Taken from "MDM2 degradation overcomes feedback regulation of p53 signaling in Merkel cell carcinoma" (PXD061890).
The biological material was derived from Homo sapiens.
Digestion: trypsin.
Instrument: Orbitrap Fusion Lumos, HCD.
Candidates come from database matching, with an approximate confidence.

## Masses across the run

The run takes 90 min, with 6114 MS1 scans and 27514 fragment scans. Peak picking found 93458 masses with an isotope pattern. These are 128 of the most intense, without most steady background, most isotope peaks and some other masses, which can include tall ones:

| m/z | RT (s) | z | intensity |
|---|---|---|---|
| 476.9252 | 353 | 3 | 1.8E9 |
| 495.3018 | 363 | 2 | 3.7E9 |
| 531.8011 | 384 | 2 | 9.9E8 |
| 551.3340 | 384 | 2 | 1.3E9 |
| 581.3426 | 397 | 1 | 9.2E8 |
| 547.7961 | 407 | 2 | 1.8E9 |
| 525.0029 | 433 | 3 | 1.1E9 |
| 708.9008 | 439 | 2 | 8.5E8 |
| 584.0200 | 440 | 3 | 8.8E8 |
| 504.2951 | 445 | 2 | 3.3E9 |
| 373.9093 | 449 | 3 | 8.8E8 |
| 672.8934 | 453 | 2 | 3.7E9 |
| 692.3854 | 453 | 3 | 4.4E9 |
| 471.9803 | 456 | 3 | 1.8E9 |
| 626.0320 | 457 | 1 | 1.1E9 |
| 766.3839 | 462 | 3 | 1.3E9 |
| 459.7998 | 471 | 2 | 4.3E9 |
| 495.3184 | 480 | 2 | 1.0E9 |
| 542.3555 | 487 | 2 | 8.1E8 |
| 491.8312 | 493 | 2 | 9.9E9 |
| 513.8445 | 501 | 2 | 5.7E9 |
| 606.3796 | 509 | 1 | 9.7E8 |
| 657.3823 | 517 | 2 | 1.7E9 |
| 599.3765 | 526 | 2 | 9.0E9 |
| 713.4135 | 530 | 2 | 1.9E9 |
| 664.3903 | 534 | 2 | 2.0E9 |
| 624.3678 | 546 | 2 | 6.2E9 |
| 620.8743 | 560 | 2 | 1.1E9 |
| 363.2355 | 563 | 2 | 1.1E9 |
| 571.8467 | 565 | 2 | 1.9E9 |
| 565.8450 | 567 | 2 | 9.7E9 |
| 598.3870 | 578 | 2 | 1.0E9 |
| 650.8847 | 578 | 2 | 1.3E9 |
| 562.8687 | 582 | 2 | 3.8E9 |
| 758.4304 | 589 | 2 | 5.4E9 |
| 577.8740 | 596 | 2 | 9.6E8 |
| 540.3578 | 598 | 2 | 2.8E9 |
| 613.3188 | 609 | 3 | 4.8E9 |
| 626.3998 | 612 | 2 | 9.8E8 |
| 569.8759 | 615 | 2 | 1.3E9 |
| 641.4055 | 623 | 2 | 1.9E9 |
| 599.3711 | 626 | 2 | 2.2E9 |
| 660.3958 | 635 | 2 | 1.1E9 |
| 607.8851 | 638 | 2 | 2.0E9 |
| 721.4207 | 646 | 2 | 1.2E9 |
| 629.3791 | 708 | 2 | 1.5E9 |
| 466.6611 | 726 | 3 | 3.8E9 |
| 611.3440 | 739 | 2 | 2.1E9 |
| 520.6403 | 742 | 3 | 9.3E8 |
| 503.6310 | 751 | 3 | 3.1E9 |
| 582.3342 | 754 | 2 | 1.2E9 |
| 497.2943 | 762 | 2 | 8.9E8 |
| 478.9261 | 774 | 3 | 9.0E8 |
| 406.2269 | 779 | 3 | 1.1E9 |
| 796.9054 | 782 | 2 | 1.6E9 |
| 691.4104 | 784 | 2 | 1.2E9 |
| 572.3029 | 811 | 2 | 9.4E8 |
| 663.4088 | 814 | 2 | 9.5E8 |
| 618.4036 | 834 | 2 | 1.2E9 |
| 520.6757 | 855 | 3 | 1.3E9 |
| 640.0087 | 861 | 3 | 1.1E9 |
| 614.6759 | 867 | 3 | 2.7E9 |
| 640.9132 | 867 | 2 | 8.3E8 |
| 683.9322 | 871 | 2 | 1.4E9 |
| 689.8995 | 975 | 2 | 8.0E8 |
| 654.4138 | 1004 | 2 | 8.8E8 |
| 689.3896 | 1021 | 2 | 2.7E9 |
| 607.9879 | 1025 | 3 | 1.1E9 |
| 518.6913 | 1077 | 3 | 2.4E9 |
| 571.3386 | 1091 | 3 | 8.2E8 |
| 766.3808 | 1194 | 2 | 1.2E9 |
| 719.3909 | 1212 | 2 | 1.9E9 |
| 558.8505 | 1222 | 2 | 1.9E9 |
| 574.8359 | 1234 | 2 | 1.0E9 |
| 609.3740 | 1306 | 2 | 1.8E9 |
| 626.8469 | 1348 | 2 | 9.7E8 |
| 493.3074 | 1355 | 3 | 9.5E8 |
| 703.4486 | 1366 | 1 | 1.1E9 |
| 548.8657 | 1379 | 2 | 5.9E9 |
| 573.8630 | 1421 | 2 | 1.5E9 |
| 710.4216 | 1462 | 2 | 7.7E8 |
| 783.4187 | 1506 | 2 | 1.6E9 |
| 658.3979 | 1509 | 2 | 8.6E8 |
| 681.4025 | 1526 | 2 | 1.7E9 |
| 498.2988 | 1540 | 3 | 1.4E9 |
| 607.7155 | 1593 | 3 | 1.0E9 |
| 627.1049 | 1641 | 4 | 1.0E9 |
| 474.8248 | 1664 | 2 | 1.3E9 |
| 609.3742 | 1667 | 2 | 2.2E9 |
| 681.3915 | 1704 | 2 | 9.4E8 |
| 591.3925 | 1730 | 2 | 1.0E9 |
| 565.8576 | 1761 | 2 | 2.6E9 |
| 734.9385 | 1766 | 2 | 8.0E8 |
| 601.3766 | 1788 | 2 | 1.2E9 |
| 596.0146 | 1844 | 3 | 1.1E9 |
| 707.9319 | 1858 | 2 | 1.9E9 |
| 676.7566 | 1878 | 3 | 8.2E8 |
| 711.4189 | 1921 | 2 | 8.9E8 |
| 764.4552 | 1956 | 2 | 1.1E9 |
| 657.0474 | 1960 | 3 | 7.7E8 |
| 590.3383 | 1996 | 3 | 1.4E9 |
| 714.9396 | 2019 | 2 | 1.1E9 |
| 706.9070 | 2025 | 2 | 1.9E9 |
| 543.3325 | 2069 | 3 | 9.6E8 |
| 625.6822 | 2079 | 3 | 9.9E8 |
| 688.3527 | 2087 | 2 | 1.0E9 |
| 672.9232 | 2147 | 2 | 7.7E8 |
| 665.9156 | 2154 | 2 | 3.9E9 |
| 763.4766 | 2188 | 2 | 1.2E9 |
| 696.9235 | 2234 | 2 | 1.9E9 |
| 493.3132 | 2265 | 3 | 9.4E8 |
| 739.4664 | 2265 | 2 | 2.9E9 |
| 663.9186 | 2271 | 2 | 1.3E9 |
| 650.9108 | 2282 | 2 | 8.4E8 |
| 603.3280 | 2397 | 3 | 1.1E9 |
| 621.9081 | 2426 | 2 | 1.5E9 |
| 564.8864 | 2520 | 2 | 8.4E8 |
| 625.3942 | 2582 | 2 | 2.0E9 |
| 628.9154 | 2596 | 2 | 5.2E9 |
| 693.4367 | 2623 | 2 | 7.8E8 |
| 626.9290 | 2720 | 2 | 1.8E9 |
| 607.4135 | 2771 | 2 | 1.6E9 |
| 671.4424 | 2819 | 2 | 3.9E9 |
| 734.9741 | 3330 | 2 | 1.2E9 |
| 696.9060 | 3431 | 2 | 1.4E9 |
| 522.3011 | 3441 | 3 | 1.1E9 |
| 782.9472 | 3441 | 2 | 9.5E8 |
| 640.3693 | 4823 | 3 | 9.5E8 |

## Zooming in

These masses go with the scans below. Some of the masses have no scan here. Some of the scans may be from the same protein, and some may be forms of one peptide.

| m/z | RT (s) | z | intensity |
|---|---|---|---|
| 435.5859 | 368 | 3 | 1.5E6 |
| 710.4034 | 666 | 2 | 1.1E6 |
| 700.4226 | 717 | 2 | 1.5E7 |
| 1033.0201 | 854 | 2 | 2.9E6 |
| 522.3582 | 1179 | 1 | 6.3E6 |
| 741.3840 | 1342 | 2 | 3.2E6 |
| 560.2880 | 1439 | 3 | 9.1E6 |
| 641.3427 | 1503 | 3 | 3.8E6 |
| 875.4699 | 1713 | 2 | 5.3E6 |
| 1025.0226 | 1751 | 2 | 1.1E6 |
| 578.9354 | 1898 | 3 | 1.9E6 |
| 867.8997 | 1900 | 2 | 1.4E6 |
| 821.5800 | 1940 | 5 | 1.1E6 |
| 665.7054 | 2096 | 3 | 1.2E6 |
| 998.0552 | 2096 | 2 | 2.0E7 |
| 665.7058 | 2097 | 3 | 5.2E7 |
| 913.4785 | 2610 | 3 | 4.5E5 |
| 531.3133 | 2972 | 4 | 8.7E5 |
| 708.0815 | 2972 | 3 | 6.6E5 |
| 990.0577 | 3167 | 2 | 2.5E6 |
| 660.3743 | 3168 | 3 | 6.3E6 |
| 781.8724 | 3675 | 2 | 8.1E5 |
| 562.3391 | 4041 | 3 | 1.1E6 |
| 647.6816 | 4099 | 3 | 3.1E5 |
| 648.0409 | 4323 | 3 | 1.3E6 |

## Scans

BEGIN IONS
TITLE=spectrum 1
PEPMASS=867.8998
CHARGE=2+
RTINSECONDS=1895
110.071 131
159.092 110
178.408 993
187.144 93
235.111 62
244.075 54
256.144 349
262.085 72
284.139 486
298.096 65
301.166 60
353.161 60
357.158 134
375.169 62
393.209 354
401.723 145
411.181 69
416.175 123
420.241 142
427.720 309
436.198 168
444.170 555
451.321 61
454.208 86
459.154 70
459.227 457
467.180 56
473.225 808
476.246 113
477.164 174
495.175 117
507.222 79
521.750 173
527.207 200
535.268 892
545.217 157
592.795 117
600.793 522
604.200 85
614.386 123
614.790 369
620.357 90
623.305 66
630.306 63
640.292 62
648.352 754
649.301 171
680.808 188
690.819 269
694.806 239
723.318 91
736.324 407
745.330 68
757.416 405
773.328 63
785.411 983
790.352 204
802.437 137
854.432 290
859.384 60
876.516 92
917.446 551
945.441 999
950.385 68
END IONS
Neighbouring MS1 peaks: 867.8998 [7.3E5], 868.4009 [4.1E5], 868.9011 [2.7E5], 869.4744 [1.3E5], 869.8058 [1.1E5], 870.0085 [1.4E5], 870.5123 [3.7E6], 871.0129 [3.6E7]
Match: [+304.2071]-DDLHC[+57.0215]PWC[+57.0215]TLN (firm, 99%)
Protein: Polycomb protein SUZ12 (SUZ12, Q15022)
Ion assignments: y4 (507.22); y6 (790.35); y7 (950.39); b1 (420.24); b2 (535.27); b3 (648.35); b4 (785.41); b5 (945.44); b5++ (473.23); b6++ (521.75); b7++ (614.79); b8++ (694.81); b9++ (745.33); y6-NH3 (773.33); b9-H2O++ (736.32); a3 (620.36); a4 (757.42); a5 (917.45); precursor-NH3++ (859.38); int(C[+57.0215]T-H2O) (244.08); int(PW-CO) (256.14); int(C[+57.0215]T) (262.09); int(PW) (284.14); int(HC[+57.0215]) (298.10); int(C[+57.0215]TL-H2O) (357.16); int(C[+57.0215]TL) (375.17); int(LHC[+57.0215]) (411.18); int(C[+57.0215]PW) (444.17); int(PWC[+57.0215]T) (545.22); int(C[+57.0215]PWC[+57.0215]) (604.20); H immonium (110.07); W immonium (159.09)

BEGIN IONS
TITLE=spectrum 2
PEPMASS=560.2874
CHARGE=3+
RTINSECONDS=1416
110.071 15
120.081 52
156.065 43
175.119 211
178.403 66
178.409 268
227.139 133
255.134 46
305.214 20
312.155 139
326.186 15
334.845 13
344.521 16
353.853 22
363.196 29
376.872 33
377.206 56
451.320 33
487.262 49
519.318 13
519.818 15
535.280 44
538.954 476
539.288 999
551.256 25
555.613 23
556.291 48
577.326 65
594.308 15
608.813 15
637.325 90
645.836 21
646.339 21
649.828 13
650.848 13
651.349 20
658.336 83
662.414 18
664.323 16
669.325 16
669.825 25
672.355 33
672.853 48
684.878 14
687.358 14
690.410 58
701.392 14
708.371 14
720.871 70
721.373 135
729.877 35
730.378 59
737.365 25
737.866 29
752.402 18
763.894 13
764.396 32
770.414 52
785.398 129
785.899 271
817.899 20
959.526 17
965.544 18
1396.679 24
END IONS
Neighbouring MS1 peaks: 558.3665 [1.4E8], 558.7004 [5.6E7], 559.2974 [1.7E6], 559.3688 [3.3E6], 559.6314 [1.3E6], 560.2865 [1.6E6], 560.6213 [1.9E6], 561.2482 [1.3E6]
Match: no confident match

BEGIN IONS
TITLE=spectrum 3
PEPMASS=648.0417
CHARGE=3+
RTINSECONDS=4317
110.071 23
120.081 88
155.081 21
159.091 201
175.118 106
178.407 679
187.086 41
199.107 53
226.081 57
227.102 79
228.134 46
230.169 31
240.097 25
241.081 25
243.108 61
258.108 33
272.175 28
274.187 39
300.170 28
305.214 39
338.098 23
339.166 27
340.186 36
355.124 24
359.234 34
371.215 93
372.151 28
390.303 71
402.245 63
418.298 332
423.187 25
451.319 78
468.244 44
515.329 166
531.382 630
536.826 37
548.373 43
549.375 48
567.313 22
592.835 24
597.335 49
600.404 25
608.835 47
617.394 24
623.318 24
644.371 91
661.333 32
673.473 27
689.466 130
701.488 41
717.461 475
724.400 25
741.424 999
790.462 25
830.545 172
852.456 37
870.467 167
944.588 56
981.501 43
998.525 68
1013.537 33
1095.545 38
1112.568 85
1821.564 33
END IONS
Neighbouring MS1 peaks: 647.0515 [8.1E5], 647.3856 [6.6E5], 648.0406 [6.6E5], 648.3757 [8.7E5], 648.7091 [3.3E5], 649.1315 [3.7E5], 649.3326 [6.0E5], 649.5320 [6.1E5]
Match: [+304.2071]-ILWLNQEPEIQVR (firm, 99%)
Protein: Constitutive coactivator of peroxisome proliferator-activated receptor gamma (FAM120B, Q96EK7)
Ion assignments: y1 (175.12); y2 (274.19); y3 (402.25); y4 (515.33); y5 (644.37); y6 (741.42); y6++ (371.22); y7 (870.47); y8 (998.53); y9 (1112.57); b1 (418.30); b2 (531.38); b3 (717.46); b4 (830.55); b5 (944.59); y6-NH3 (724.40); y7-H2O (852.46); y8-NH3 (981.50); y9-NH3 (1095.55); a1 (390.30); a3 (689.47); int(EP-CO) (199.11); int(EP) (227.10); int(LN) (228.13); int(QE-H2O) (240.10); int(NQ) (243.11); int(QE) (258.11); int(LW-CO) (272.18); int(LW) (300.17); int(PEI) (340.19); int(NQE) (372.15); int(PEIQ) (468.24); int(PEIQV) (567.31); W immonium (159.09); whole tag (305.21)

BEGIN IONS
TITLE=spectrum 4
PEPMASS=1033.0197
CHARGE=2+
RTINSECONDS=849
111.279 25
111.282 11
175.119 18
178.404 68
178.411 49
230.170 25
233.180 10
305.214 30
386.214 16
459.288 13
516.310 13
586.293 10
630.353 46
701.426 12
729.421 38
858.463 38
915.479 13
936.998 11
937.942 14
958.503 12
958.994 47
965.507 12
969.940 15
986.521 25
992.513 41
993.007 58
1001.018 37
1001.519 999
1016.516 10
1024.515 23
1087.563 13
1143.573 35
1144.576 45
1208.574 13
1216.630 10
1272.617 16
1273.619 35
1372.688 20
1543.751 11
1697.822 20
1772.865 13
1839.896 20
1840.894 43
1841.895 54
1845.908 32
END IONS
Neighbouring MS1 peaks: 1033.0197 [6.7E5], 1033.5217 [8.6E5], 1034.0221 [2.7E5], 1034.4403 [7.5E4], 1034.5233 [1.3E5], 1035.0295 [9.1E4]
Match: [+304.2071]-PGGNVEGATQSLAEQM[+15.9949]R (good, 90%)
Protein: Sequestosome-1 (SQSTM1, Q13501)
Ion assignments: y1 (175.12); b2 (459.29); b3 (516.31); b4 (630.35); b5 (729.42); b6 (858.46); b7 (915.48); b8 (986.52); b9 (1087.56); y3-CH4SO (386.21); y5-CH4SO (586.29); y11-CH4SO (1143.57); y12-CH4SO (1272.62); a5 (701.43); precursor-CH4SO++ (1001.02); whole tag (305.21); y11-CH4SO isotope (1144.58)

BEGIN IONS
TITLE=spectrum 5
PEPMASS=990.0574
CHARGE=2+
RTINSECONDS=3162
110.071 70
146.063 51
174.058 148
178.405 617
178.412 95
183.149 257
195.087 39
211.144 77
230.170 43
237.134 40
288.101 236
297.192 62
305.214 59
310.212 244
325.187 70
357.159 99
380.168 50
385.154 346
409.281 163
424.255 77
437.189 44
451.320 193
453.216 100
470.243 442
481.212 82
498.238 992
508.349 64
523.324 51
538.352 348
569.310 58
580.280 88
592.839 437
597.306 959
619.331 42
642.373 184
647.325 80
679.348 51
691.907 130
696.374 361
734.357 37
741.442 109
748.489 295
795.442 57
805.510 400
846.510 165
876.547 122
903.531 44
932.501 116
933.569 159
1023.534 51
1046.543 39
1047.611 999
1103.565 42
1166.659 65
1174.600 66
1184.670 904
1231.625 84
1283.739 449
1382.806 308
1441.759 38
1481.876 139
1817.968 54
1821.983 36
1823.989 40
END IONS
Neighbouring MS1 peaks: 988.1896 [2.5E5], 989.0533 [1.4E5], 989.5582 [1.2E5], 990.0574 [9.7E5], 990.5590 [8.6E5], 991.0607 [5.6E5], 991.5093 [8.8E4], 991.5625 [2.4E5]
Match: [+42.0106]-MNPIVVVHGGGAGPISK[+304.2071] (firm, 99%)
Protein: Isoaspartyl peptidase/L-asparaginase (ASRGL1, Q7L266)
Ion assignments: y1 (451.32); y2 (538.35); y4 (748.49); y5 (805.51); y6 (876.55); y7 (933.57); y9 (1047.61); y10 (1184.67); y10++ (592.84); y11 (1283.74); y11++ (642.37); y12 (1382.81); y12++ (691.91); y13 (1481.88); y13++ (741.44); y15++ (846.51); y16++ (903.53); b1 (174.06); b2 (288.10); b3 (385.15); b4 (498.24); b5 (597.31); b6 (696.37); b7 (795.44); b8 (932.50); b10 (1046.54); b11 (1103.57); b12 (1174.60); b13 (1231.63); b15 (1441.76); y10-H2O (1166.66); b4-NH3 (481.21); b5-NH3 (580.28); b6-NH3 (679.35); a1 (146.06); a3 (357.16); a4 (470.24); a5 (569.31); int(PI-CO) (183.15); int(HG) (195.09); int(PI) (211.14); int(VH) (237.13); int(PIV) (310.21); int(NPI) (325.19); int(PIVV) (409.28); int(NPIV) (424.26); int(PIVVV) (508.35); H immonium (110.07); whole tag (305.21)

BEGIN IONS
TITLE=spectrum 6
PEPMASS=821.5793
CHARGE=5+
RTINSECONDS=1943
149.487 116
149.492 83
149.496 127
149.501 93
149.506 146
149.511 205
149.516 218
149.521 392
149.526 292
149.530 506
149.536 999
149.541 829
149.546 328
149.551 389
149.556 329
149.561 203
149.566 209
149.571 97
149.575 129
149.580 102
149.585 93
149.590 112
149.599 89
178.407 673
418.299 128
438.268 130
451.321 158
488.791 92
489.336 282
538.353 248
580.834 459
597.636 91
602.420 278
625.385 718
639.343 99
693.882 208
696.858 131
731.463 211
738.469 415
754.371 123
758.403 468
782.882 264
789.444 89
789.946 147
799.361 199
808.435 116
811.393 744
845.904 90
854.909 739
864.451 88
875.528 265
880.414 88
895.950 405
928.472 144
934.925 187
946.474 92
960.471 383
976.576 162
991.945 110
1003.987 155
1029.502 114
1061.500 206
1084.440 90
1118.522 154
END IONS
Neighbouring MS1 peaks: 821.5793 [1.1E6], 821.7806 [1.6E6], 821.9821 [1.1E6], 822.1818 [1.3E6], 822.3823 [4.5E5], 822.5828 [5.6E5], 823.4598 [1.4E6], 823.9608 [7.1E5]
Match: [+304.2071]-IALESEGRPEEQM[+15.9949]ESDNC[+57.0215]SGGDDDWTHLSSK[+304.2071] (firm, 99%)
Protein: Sequestosome-1 (SQSTM1, Q13501)
Ion assignments: y1 (451.32); y2 (538.35); y3 (625.39); y4 (738.47); y5 (875.53); y5++ (438.27); y6 (976.58); y6++ (488.79); y8++ (639.34); y9++ (696.86); y10++ (754.37); y11++ (782.88); y12++ (811.39); y13++ (854.91); y14++ (934.93); y15++ (991.95); b1 (418.30); b2 (489.34); b3 (602.42); b4 (731.46); b8++ (580.83); b10++ (693.88); b11++ (758.40); b13++ (895.95); b14++ (960.47); b15++ (1003.99); b16++ (1061.50); b17++ (1118.52); y13-H2O++ (845.90)

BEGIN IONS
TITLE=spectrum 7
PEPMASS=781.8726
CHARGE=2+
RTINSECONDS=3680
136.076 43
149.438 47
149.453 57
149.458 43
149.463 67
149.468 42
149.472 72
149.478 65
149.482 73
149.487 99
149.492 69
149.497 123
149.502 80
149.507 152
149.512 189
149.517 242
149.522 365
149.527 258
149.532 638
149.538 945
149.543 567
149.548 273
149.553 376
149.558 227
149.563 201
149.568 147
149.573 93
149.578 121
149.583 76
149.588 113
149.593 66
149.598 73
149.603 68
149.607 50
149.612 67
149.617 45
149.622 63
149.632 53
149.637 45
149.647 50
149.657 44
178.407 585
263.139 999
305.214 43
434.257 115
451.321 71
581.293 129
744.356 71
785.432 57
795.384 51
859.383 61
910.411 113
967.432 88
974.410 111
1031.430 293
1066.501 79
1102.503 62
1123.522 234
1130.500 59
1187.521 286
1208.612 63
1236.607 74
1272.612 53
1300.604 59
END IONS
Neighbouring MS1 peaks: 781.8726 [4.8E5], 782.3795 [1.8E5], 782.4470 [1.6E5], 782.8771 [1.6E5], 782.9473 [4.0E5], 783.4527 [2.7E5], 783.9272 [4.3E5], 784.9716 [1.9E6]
Match: [+304.2071]-EM[+15.9949]YDDGVGLPF (firm, 99%)
Protein: Protein O-GlcNAcase (OGA, O60502)
Ion assignments: y2 (263.14); b1 (434.26); b2 (581.29); b3 (744.36); b4 (859.38); b5 (974.41); b6 (1031.43); b7 (1130.50); b8 (1187.52); b9 (1300.60); b4-CH4SO (795.38); b5-CH4SO (910.41); b6-CH4SO (967.43); b7-CH4SO (1066.50); b8-CH4SO (1123.52); b9-CH4SO (1236.61); a7 (1102.50); a9 (1272.61); Y immonium (136.08); whole tag (305.21)

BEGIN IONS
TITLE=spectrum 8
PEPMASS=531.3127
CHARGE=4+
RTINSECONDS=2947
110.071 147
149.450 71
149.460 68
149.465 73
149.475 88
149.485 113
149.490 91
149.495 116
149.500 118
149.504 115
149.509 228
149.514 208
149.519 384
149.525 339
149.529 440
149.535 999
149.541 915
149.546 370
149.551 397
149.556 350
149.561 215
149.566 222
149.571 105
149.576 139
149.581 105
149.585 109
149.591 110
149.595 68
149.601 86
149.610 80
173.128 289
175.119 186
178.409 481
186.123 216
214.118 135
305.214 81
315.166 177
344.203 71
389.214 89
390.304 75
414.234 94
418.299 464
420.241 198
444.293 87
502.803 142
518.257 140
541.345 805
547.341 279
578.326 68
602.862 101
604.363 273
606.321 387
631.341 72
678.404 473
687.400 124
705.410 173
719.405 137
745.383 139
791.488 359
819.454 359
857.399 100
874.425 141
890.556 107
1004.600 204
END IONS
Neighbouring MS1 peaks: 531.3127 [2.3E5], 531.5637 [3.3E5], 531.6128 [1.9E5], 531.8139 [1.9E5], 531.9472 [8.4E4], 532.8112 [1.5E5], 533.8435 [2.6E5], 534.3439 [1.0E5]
Match: [+304.2071]-LEGTNVTVNVLHPGIVR (firm, 99%)
Protein: Retinol dehydrogenase 14 (RDH14, Q9HBH5)
Ion assignments: y1 (175.12); y4 (444.29); y5 (541.35); y6 (678.40); y7 (791.49); y8 (890.56); y9 (1004.60); y9++ (502.80); y11++ (602.86); b1 (418.30); b2 (547.34); b3 (604.36); b4 (705.41); b5 (819.45); b4-H2O (687.40); a1 (390.30); int(TNV) (315.17); int(NVTV) (414.23); H immonium (110.07); whole tag (305.21)

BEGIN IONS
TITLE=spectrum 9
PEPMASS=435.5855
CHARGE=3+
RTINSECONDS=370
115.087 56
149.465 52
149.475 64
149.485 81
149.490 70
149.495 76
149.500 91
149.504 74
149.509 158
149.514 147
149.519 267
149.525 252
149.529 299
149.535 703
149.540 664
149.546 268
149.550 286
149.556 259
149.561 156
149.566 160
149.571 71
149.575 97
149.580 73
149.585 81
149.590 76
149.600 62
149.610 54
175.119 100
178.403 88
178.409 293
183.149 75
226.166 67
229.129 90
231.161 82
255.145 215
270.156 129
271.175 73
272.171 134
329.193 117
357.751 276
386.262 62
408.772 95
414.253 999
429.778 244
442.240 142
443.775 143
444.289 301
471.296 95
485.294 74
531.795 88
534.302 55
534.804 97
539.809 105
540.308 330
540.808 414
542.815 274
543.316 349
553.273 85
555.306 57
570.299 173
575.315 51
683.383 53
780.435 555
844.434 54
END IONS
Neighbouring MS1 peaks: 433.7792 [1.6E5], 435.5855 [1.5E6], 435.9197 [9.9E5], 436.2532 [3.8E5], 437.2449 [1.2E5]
Match: [+304.2071]-RPLQSM[+15.9949]PR (tentative, 50%)
Protein: ATPase SWSAP1 (SWSAP1, Q6NVH7), if the peptide is right
Ion assignments: y1 (175.12); y2 (272.17); y7 (844.43); b1++ (231.16); b5++ (443.78); y2-NH3 (255.15); y4-CH4SO (442.24); y5-CH4SO (570.30); y6-CH4SO (683.38); y7-CH4SO (780.44); b2-NH3++ (271.18); precursor-CH4SO+++ (414.25)

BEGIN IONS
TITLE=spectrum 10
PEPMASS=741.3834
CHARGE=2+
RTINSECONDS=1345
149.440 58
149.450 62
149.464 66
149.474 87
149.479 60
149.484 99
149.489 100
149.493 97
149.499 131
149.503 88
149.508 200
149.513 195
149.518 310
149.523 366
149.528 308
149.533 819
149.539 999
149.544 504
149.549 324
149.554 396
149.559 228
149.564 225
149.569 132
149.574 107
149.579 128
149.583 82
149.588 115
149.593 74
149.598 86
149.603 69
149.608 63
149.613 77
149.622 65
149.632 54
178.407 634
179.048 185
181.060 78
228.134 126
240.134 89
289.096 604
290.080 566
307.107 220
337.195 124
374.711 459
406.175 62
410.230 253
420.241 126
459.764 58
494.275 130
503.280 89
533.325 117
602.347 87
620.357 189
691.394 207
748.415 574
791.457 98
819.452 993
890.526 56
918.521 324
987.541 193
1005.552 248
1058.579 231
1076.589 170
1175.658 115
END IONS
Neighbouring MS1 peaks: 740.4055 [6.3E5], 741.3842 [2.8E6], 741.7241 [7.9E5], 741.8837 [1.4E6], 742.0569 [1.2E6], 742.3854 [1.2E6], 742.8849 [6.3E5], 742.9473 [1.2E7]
Match: [+304.2071]-DLSAGAVSAVQC[+57.0215] (firm, 99%)
Protein: Isoaspartyl peptidase/L-asparaginase (ASRGL1, Q7L266)
Ion assignments: y1 (179.05); y2 (307.11); y3 (406.18); b1 (420.24); b2 (533.33); b3 (620.36); b4 (691.39); b5 (748.42); b6 (819.45); b7 (918.52); b8 (1005.55); b9 (1076.59); b10 (1175.66); y2-H2O (289.10); y2-NH3 (290.08); b3-H2O (602.35); b8-H2O (987.54); b9-H2O (1058.58); a6 (791.46); a7 (890.53); int(GAV) (228.13)

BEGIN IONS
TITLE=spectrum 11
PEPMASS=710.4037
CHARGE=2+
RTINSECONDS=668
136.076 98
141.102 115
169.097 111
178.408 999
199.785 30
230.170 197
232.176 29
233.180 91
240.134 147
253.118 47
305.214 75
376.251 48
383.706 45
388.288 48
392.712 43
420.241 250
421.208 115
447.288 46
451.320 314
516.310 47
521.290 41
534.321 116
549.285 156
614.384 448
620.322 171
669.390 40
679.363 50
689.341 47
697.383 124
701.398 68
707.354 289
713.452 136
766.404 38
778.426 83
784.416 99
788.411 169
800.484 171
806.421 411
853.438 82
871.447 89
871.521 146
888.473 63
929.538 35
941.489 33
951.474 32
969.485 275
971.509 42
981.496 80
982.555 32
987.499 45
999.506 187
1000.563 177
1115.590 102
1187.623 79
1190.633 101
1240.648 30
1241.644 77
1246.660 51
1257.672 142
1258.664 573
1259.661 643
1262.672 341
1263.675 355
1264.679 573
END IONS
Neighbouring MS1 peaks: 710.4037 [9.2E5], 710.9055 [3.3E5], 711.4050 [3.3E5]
Match: [+304.2071]-DEASVYK[+304.2071] (firm, 99%)
Protein: Protein O-GlcNAcase (OGA, O60502)
Ion assignments: y1 (451.32); y2 (614.38); y3 (713.45); y4 (800.48); y5 (871.52); y6 (1000.56); b1 (420.24); b2 (549.29); b3 (620.32); b4 (707.35); b5 (806.42); b6 (969.49); y6-H2O (982.56); b4-H2O (689.34); b5-H2O (788.41); b6-H2O (951.47); a2 (521.29); a4 (679.36); a5 (778.43); a6 (941.49); precursor-H2O++ (701.40); int(ASVY) (421.21); Y immonium (136.08); whole tag (305.21)

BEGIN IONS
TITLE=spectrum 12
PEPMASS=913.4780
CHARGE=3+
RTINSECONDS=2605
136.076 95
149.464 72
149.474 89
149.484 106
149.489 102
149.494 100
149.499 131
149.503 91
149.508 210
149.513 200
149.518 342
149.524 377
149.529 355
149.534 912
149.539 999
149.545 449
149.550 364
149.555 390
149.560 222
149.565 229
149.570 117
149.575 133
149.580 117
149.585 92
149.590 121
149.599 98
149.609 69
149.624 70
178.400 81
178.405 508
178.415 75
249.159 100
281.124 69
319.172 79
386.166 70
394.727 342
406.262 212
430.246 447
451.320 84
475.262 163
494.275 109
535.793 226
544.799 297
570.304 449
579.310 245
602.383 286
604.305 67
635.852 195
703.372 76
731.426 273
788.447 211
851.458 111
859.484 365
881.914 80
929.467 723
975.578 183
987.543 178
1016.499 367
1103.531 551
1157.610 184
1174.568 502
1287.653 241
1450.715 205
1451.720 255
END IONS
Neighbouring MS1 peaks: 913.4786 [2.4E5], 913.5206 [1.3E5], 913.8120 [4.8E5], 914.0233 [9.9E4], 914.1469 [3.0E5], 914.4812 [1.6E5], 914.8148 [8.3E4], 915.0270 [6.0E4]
Match: [+304.2071]-TPVEGAQTSIYLASSPEVEGVSGR (firm, 99%)
Protein: Retinol dehydrogenase 14 (RDH14, Q9HBH5)
Ion assignments: y3 (319.17); y5 (475.26); y6 (604.31); y7 (703.37); y9 (929.47); y10 (1016.50); y11 (1103.53); y12 (1174.57); y13 (1287.65); y14 (1450.72); b1 (406.26); b3 (602.38); b4 (731.43); b5 (788.45); b6 (859.48); b7 (987.54); b9-H2O (1157.61); int(EGAQ) (386.17); Y immonium (136.08); y14 isotope (1451.72)

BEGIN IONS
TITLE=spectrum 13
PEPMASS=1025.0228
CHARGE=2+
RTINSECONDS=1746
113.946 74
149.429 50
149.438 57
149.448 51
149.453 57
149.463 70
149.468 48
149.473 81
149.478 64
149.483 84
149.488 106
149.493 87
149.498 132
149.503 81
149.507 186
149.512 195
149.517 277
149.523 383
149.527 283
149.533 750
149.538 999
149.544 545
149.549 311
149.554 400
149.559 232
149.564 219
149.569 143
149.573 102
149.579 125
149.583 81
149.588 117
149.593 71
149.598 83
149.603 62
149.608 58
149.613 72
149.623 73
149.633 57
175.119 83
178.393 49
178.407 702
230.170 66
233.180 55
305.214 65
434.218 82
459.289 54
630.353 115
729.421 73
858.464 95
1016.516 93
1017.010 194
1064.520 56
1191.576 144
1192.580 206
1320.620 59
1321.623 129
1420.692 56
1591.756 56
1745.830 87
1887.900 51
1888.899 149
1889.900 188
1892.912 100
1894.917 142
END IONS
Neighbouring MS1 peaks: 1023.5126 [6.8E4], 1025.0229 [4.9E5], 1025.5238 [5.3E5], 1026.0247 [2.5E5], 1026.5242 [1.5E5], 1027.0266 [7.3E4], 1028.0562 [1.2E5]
Against scan 4, the neutral mass is about 15.99 Da lighter. Recurring here: that scan's b2, b4, b5, b6 and y1.
Match: [+304.2071]-PGGNVEGATQSLAEQMR (good, 85%)
Protein: Sequestosome-1 (SQSTM1, Q13501)
Ion assignments: y1 (175.12); y3 (434.22); y11 (1191.58); y12 (1320.62); b2 (459.29); b4 (630.35); b5 (729.42); b6 (858.46); precursor-NH3++ (1016.52); whole tag (305.21); precursor-NH3++ isotope (1017.01); y11 isotope (1192.58)

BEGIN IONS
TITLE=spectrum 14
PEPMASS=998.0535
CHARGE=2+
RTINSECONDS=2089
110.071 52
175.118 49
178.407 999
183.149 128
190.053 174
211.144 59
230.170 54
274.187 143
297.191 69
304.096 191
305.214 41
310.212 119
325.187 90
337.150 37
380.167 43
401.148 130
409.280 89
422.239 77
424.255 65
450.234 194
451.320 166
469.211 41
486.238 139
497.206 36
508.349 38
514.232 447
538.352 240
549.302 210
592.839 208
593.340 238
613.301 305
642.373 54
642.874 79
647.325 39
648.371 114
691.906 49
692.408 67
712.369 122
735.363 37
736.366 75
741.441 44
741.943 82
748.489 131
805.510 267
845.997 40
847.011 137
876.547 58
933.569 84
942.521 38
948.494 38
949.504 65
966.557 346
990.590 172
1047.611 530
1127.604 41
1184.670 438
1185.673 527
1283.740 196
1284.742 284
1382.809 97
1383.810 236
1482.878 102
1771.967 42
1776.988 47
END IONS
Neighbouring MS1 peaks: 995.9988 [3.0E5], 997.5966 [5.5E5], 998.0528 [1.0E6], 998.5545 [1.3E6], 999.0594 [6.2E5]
Compared with scan 5, the neutral mass is about 15.99 Da heavier. The peaks in common include that scan's y9, y10, y10++, y11, y11++, y12, y12++ and y13++. Shifted by that mass: that scan's b1 to 190.05, b2 to 304.10, b3 to 401.15, b4 to 514.23, b5 to 613.30.
Match: [+42.0106]-M[+15.9949]NPIVVVHGGGAGPISK[+304.2071] (firm, 99%)
Protein: Isoaspartyl peptidase/L-asparaginase (ASRGL1, Q7L266)
Ion assignments: y1 (451.32); y2 (538.35); y4 (748.49); y5 (805.51); y6 (876.55); y7 (933.57); y8 (990.59); y9 (1047.61); y10 (1184.67); y10++ (592.84); y11 (1283.74); y11++ (642.37); y12 (1382.81); y12++ (691.91); y13++ (741.44); b1 (190.05); b2 (304.10); b3 (401.15); b4 (514.23); b5 (613.30); b6 (712.37); b8 (948.49); b3-CH4SO (337.15); b4-CH4SO (450.23); b4-NH3 (497.21); b5-CH4SO (549.30); b6-CH4SO (648.37); a4 (486.24); int(PI-CO) (183.15); int(PI) (211.14); int(PIV) (310.21); int(NPI) (325.19); int(PIVV) (409.28); int(NPIV) (424.26); int(PIVVV) (508.35); H immonium (110.07); whole tag (305.21); y10++ isotope (593.34); y11++ isotope (642.87); y12++ isotope (692.41); y10 isotope (1185.67); y11 isotope (1284.74)

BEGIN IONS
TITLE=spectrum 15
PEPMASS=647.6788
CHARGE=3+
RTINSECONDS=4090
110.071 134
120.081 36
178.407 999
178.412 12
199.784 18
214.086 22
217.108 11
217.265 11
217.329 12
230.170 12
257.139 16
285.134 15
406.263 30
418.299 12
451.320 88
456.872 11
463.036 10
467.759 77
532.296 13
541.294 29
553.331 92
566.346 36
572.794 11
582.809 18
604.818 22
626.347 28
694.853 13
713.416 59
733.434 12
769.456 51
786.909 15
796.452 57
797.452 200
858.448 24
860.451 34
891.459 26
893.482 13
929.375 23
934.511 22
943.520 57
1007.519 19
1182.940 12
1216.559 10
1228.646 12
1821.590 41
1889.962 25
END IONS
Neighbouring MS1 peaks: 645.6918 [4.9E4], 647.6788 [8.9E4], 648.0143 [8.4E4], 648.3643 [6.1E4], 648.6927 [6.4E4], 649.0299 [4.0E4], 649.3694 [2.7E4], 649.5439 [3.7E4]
Match: [+304.2071]-TFPFHFM[+15.9949]FDK[+304.2071] (firm, 99%)
Protein: Guanylate cyclase soluble subunit alpha-1 (GUCY1A1, Q02108)
Ion assignments: y1 (451.32); y2 (566.35); y3 (713.42); y4 (860.45); y5 (1007.52); y6++ (572.79); y8++ (694.85); b1 (406.26); b2 (553.33); b4 (797.45); b5 (934.51); b5++ (467.76); b6++ (541.29); y4-CH4SO (796.45); y5-CH4SO (943.52); a4 (769.46); precursor-CH4SO+++ (626.35); H immonium (110.07); F immonium (120.08)

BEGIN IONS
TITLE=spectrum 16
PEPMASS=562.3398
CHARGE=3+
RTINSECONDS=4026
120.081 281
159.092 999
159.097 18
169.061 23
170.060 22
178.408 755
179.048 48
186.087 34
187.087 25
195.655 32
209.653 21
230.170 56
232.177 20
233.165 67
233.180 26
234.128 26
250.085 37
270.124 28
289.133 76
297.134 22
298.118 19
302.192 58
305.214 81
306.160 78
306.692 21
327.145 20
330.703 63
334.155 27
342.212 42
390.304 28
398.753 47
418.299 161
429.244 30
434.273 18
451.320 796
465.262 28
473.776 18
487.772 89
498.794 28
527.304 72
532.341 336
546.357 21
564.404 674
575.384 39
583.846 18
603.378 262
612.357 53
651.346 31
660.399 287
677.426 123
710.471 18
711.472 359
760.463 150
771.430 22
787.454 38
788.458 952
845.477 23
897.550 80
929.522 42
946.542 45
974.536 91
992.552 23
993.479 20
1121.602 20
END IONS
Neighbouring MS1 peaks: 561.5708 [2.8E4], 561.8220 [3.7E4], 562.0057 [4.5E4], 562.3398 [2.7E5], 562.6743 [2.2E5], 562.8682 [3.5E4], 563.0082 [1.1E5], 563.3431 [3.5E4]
Match: [+304.2071]-LNAGQWFLK[+304.2071] (firm, 99%)
Protein: Glycerophosphodiester phosphodiesterase domain-containing protein 5 (GDPD5, Q8WTR4)
Ion assignments: y1 (451.32); y2 (564.40); y3 (711.47); y4 (897.55); b1 (418.30); b2 (532.34); b3 (603.38); b4 (660.40); b5 (788.46); b6 (974.54); b7 (1121.60); b5-NH3 (771.43); a1 (390.30); a3 (575.38); a5 (760.46); a6 (946.54); int(NA) (186.09); int(WF-CO) (306.16); int(WF) (334.16); F immonium (120.08); W immonium (159.09); whole tag (305.21)

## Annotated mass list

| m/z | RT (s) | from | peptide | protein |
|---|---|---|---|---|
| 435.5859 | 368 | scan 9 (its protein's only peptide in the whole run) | [+304.2071]-RPLQSM[+15.9949]PR (uncertain) | SWSAP1, if the peptide is right (rests on one peptide) |
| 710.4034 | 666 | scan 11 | [+304.2071]-DEASVYK[+304.2071] | OGA |
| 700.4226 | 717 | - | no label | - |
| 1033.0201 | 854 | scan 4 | [+304.2071]-PGGNVEGATQSLAEQM[+15.9949]R | SQSTM1 |
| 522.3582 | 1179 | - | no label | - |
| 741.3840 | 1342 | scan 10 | [+304.2071]-DLSAGAVSAVQC[+57.0215] | ASRGL1 |
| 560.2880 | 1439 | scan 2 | no label | - |
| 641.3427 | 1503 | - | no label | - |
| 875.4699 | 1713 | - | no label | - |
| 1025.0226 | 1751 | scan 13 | [+304.2071]-PGGNVEGATQSLAEQMR | SQSTM1 |
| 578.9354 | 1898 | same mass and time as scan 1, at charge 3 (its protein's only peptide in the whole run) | [+304.2071]-DDLHC[+57.0215]PWC[+57.0215]TLN | SUZ12 (rests on one peptide) |
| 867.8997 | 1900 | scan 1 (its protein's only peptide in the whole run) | [+304.2071]-DDLHC[+57.0215]PWC[+57.0215]TLN | SUZ12 (rests on one peptide) |
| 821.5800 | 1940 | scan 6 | [+304.2071]-IALESEGRPEEQM[+15.9949]ESDNC[+57.0215]SGGDDDWTHLSSK[+304.2071] | SQSTM1 |
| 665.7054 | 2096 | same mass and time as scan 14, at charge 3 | [+42.0106]-M[+15.9949]NPIVVVHGGGAGPISK[+304.2071] | ASRGL1 |
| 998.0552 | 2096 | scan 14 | [+42.0106]-M[+15.9949]NPIVVVHGGGAGPISK[+304.2071] | ASRGL1 |
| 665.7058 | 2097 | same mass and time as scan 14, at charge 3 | [+42.0106]-M[+15.9949]NPIVVVHGGGAGPISK[+304.2071] | ASRGL1 |
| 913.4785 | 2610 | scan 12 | [+304.2071]-TPVEGAQTSIYLASSPEVEGVSGR | RDH14 |
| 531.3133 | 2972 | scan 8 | [+304.2071]-LEGTNVTVNVLHPGIVR | RDH14 |
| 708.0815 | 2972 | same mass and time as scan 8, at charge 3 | [+304.2071]-LEGTNVTVNVLHPGIVR | RDH14 |
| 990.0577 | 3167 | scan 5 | [+42.0106]-MNPIVVVHGGGAGPISK[+304.2071] | ASRGL1 |
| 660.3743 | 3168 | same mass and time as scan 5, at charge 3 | [+42.0106]-MNPIVVVHGGGAGPISK[+304.2071] | ASRGL1 |
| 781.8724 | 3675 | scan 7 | [+304.2071]-EM[+15.9949]YDDGVGLPF | OGA |
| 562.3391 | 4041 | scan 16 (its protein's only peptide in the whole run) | [+304.2071]-LNAGQWFLK[+304.2071] | GDPD5 (rests on one peptide) |
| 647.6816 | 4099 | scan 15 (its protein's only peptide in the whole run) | [+304.2071]-TFPFHFM[+15.9949]FDK[+304.2071] | GUCY1A1 (rests on one peptide) |
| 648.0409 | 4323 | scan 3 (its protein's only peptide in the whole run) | [+304.2071]-ILWLNQEPEIQVR | FAM120B (rests on one peptide) |

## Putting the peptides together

- Scans 4, 6 and 13: 2 peptides of Sequestosome-1 (SQSTM1, Q13501). These scans cover residues 296-312 and 314-344 of its 440 residues.
- Scans 5, 10 and 14: 2 peptides of Isoaspartyl peptidase/L-asparaginase (ASRGL1, Q7L266). These scans cover residues 1-17 and 86-97 of its 308 residues.
- Scans 7 and 11: 2 peptides of Protein O-GlcNAcase (OGA, O60502). These scans cover residues 724-730 and 734-744 of its 916 residues.
- Scans 8 and 12: 2 peptides of Retinol dehydrogenase 14 (RDH14, Q9HBH5). These scans cover residues 235-251 and 278-301 of its 336 residues.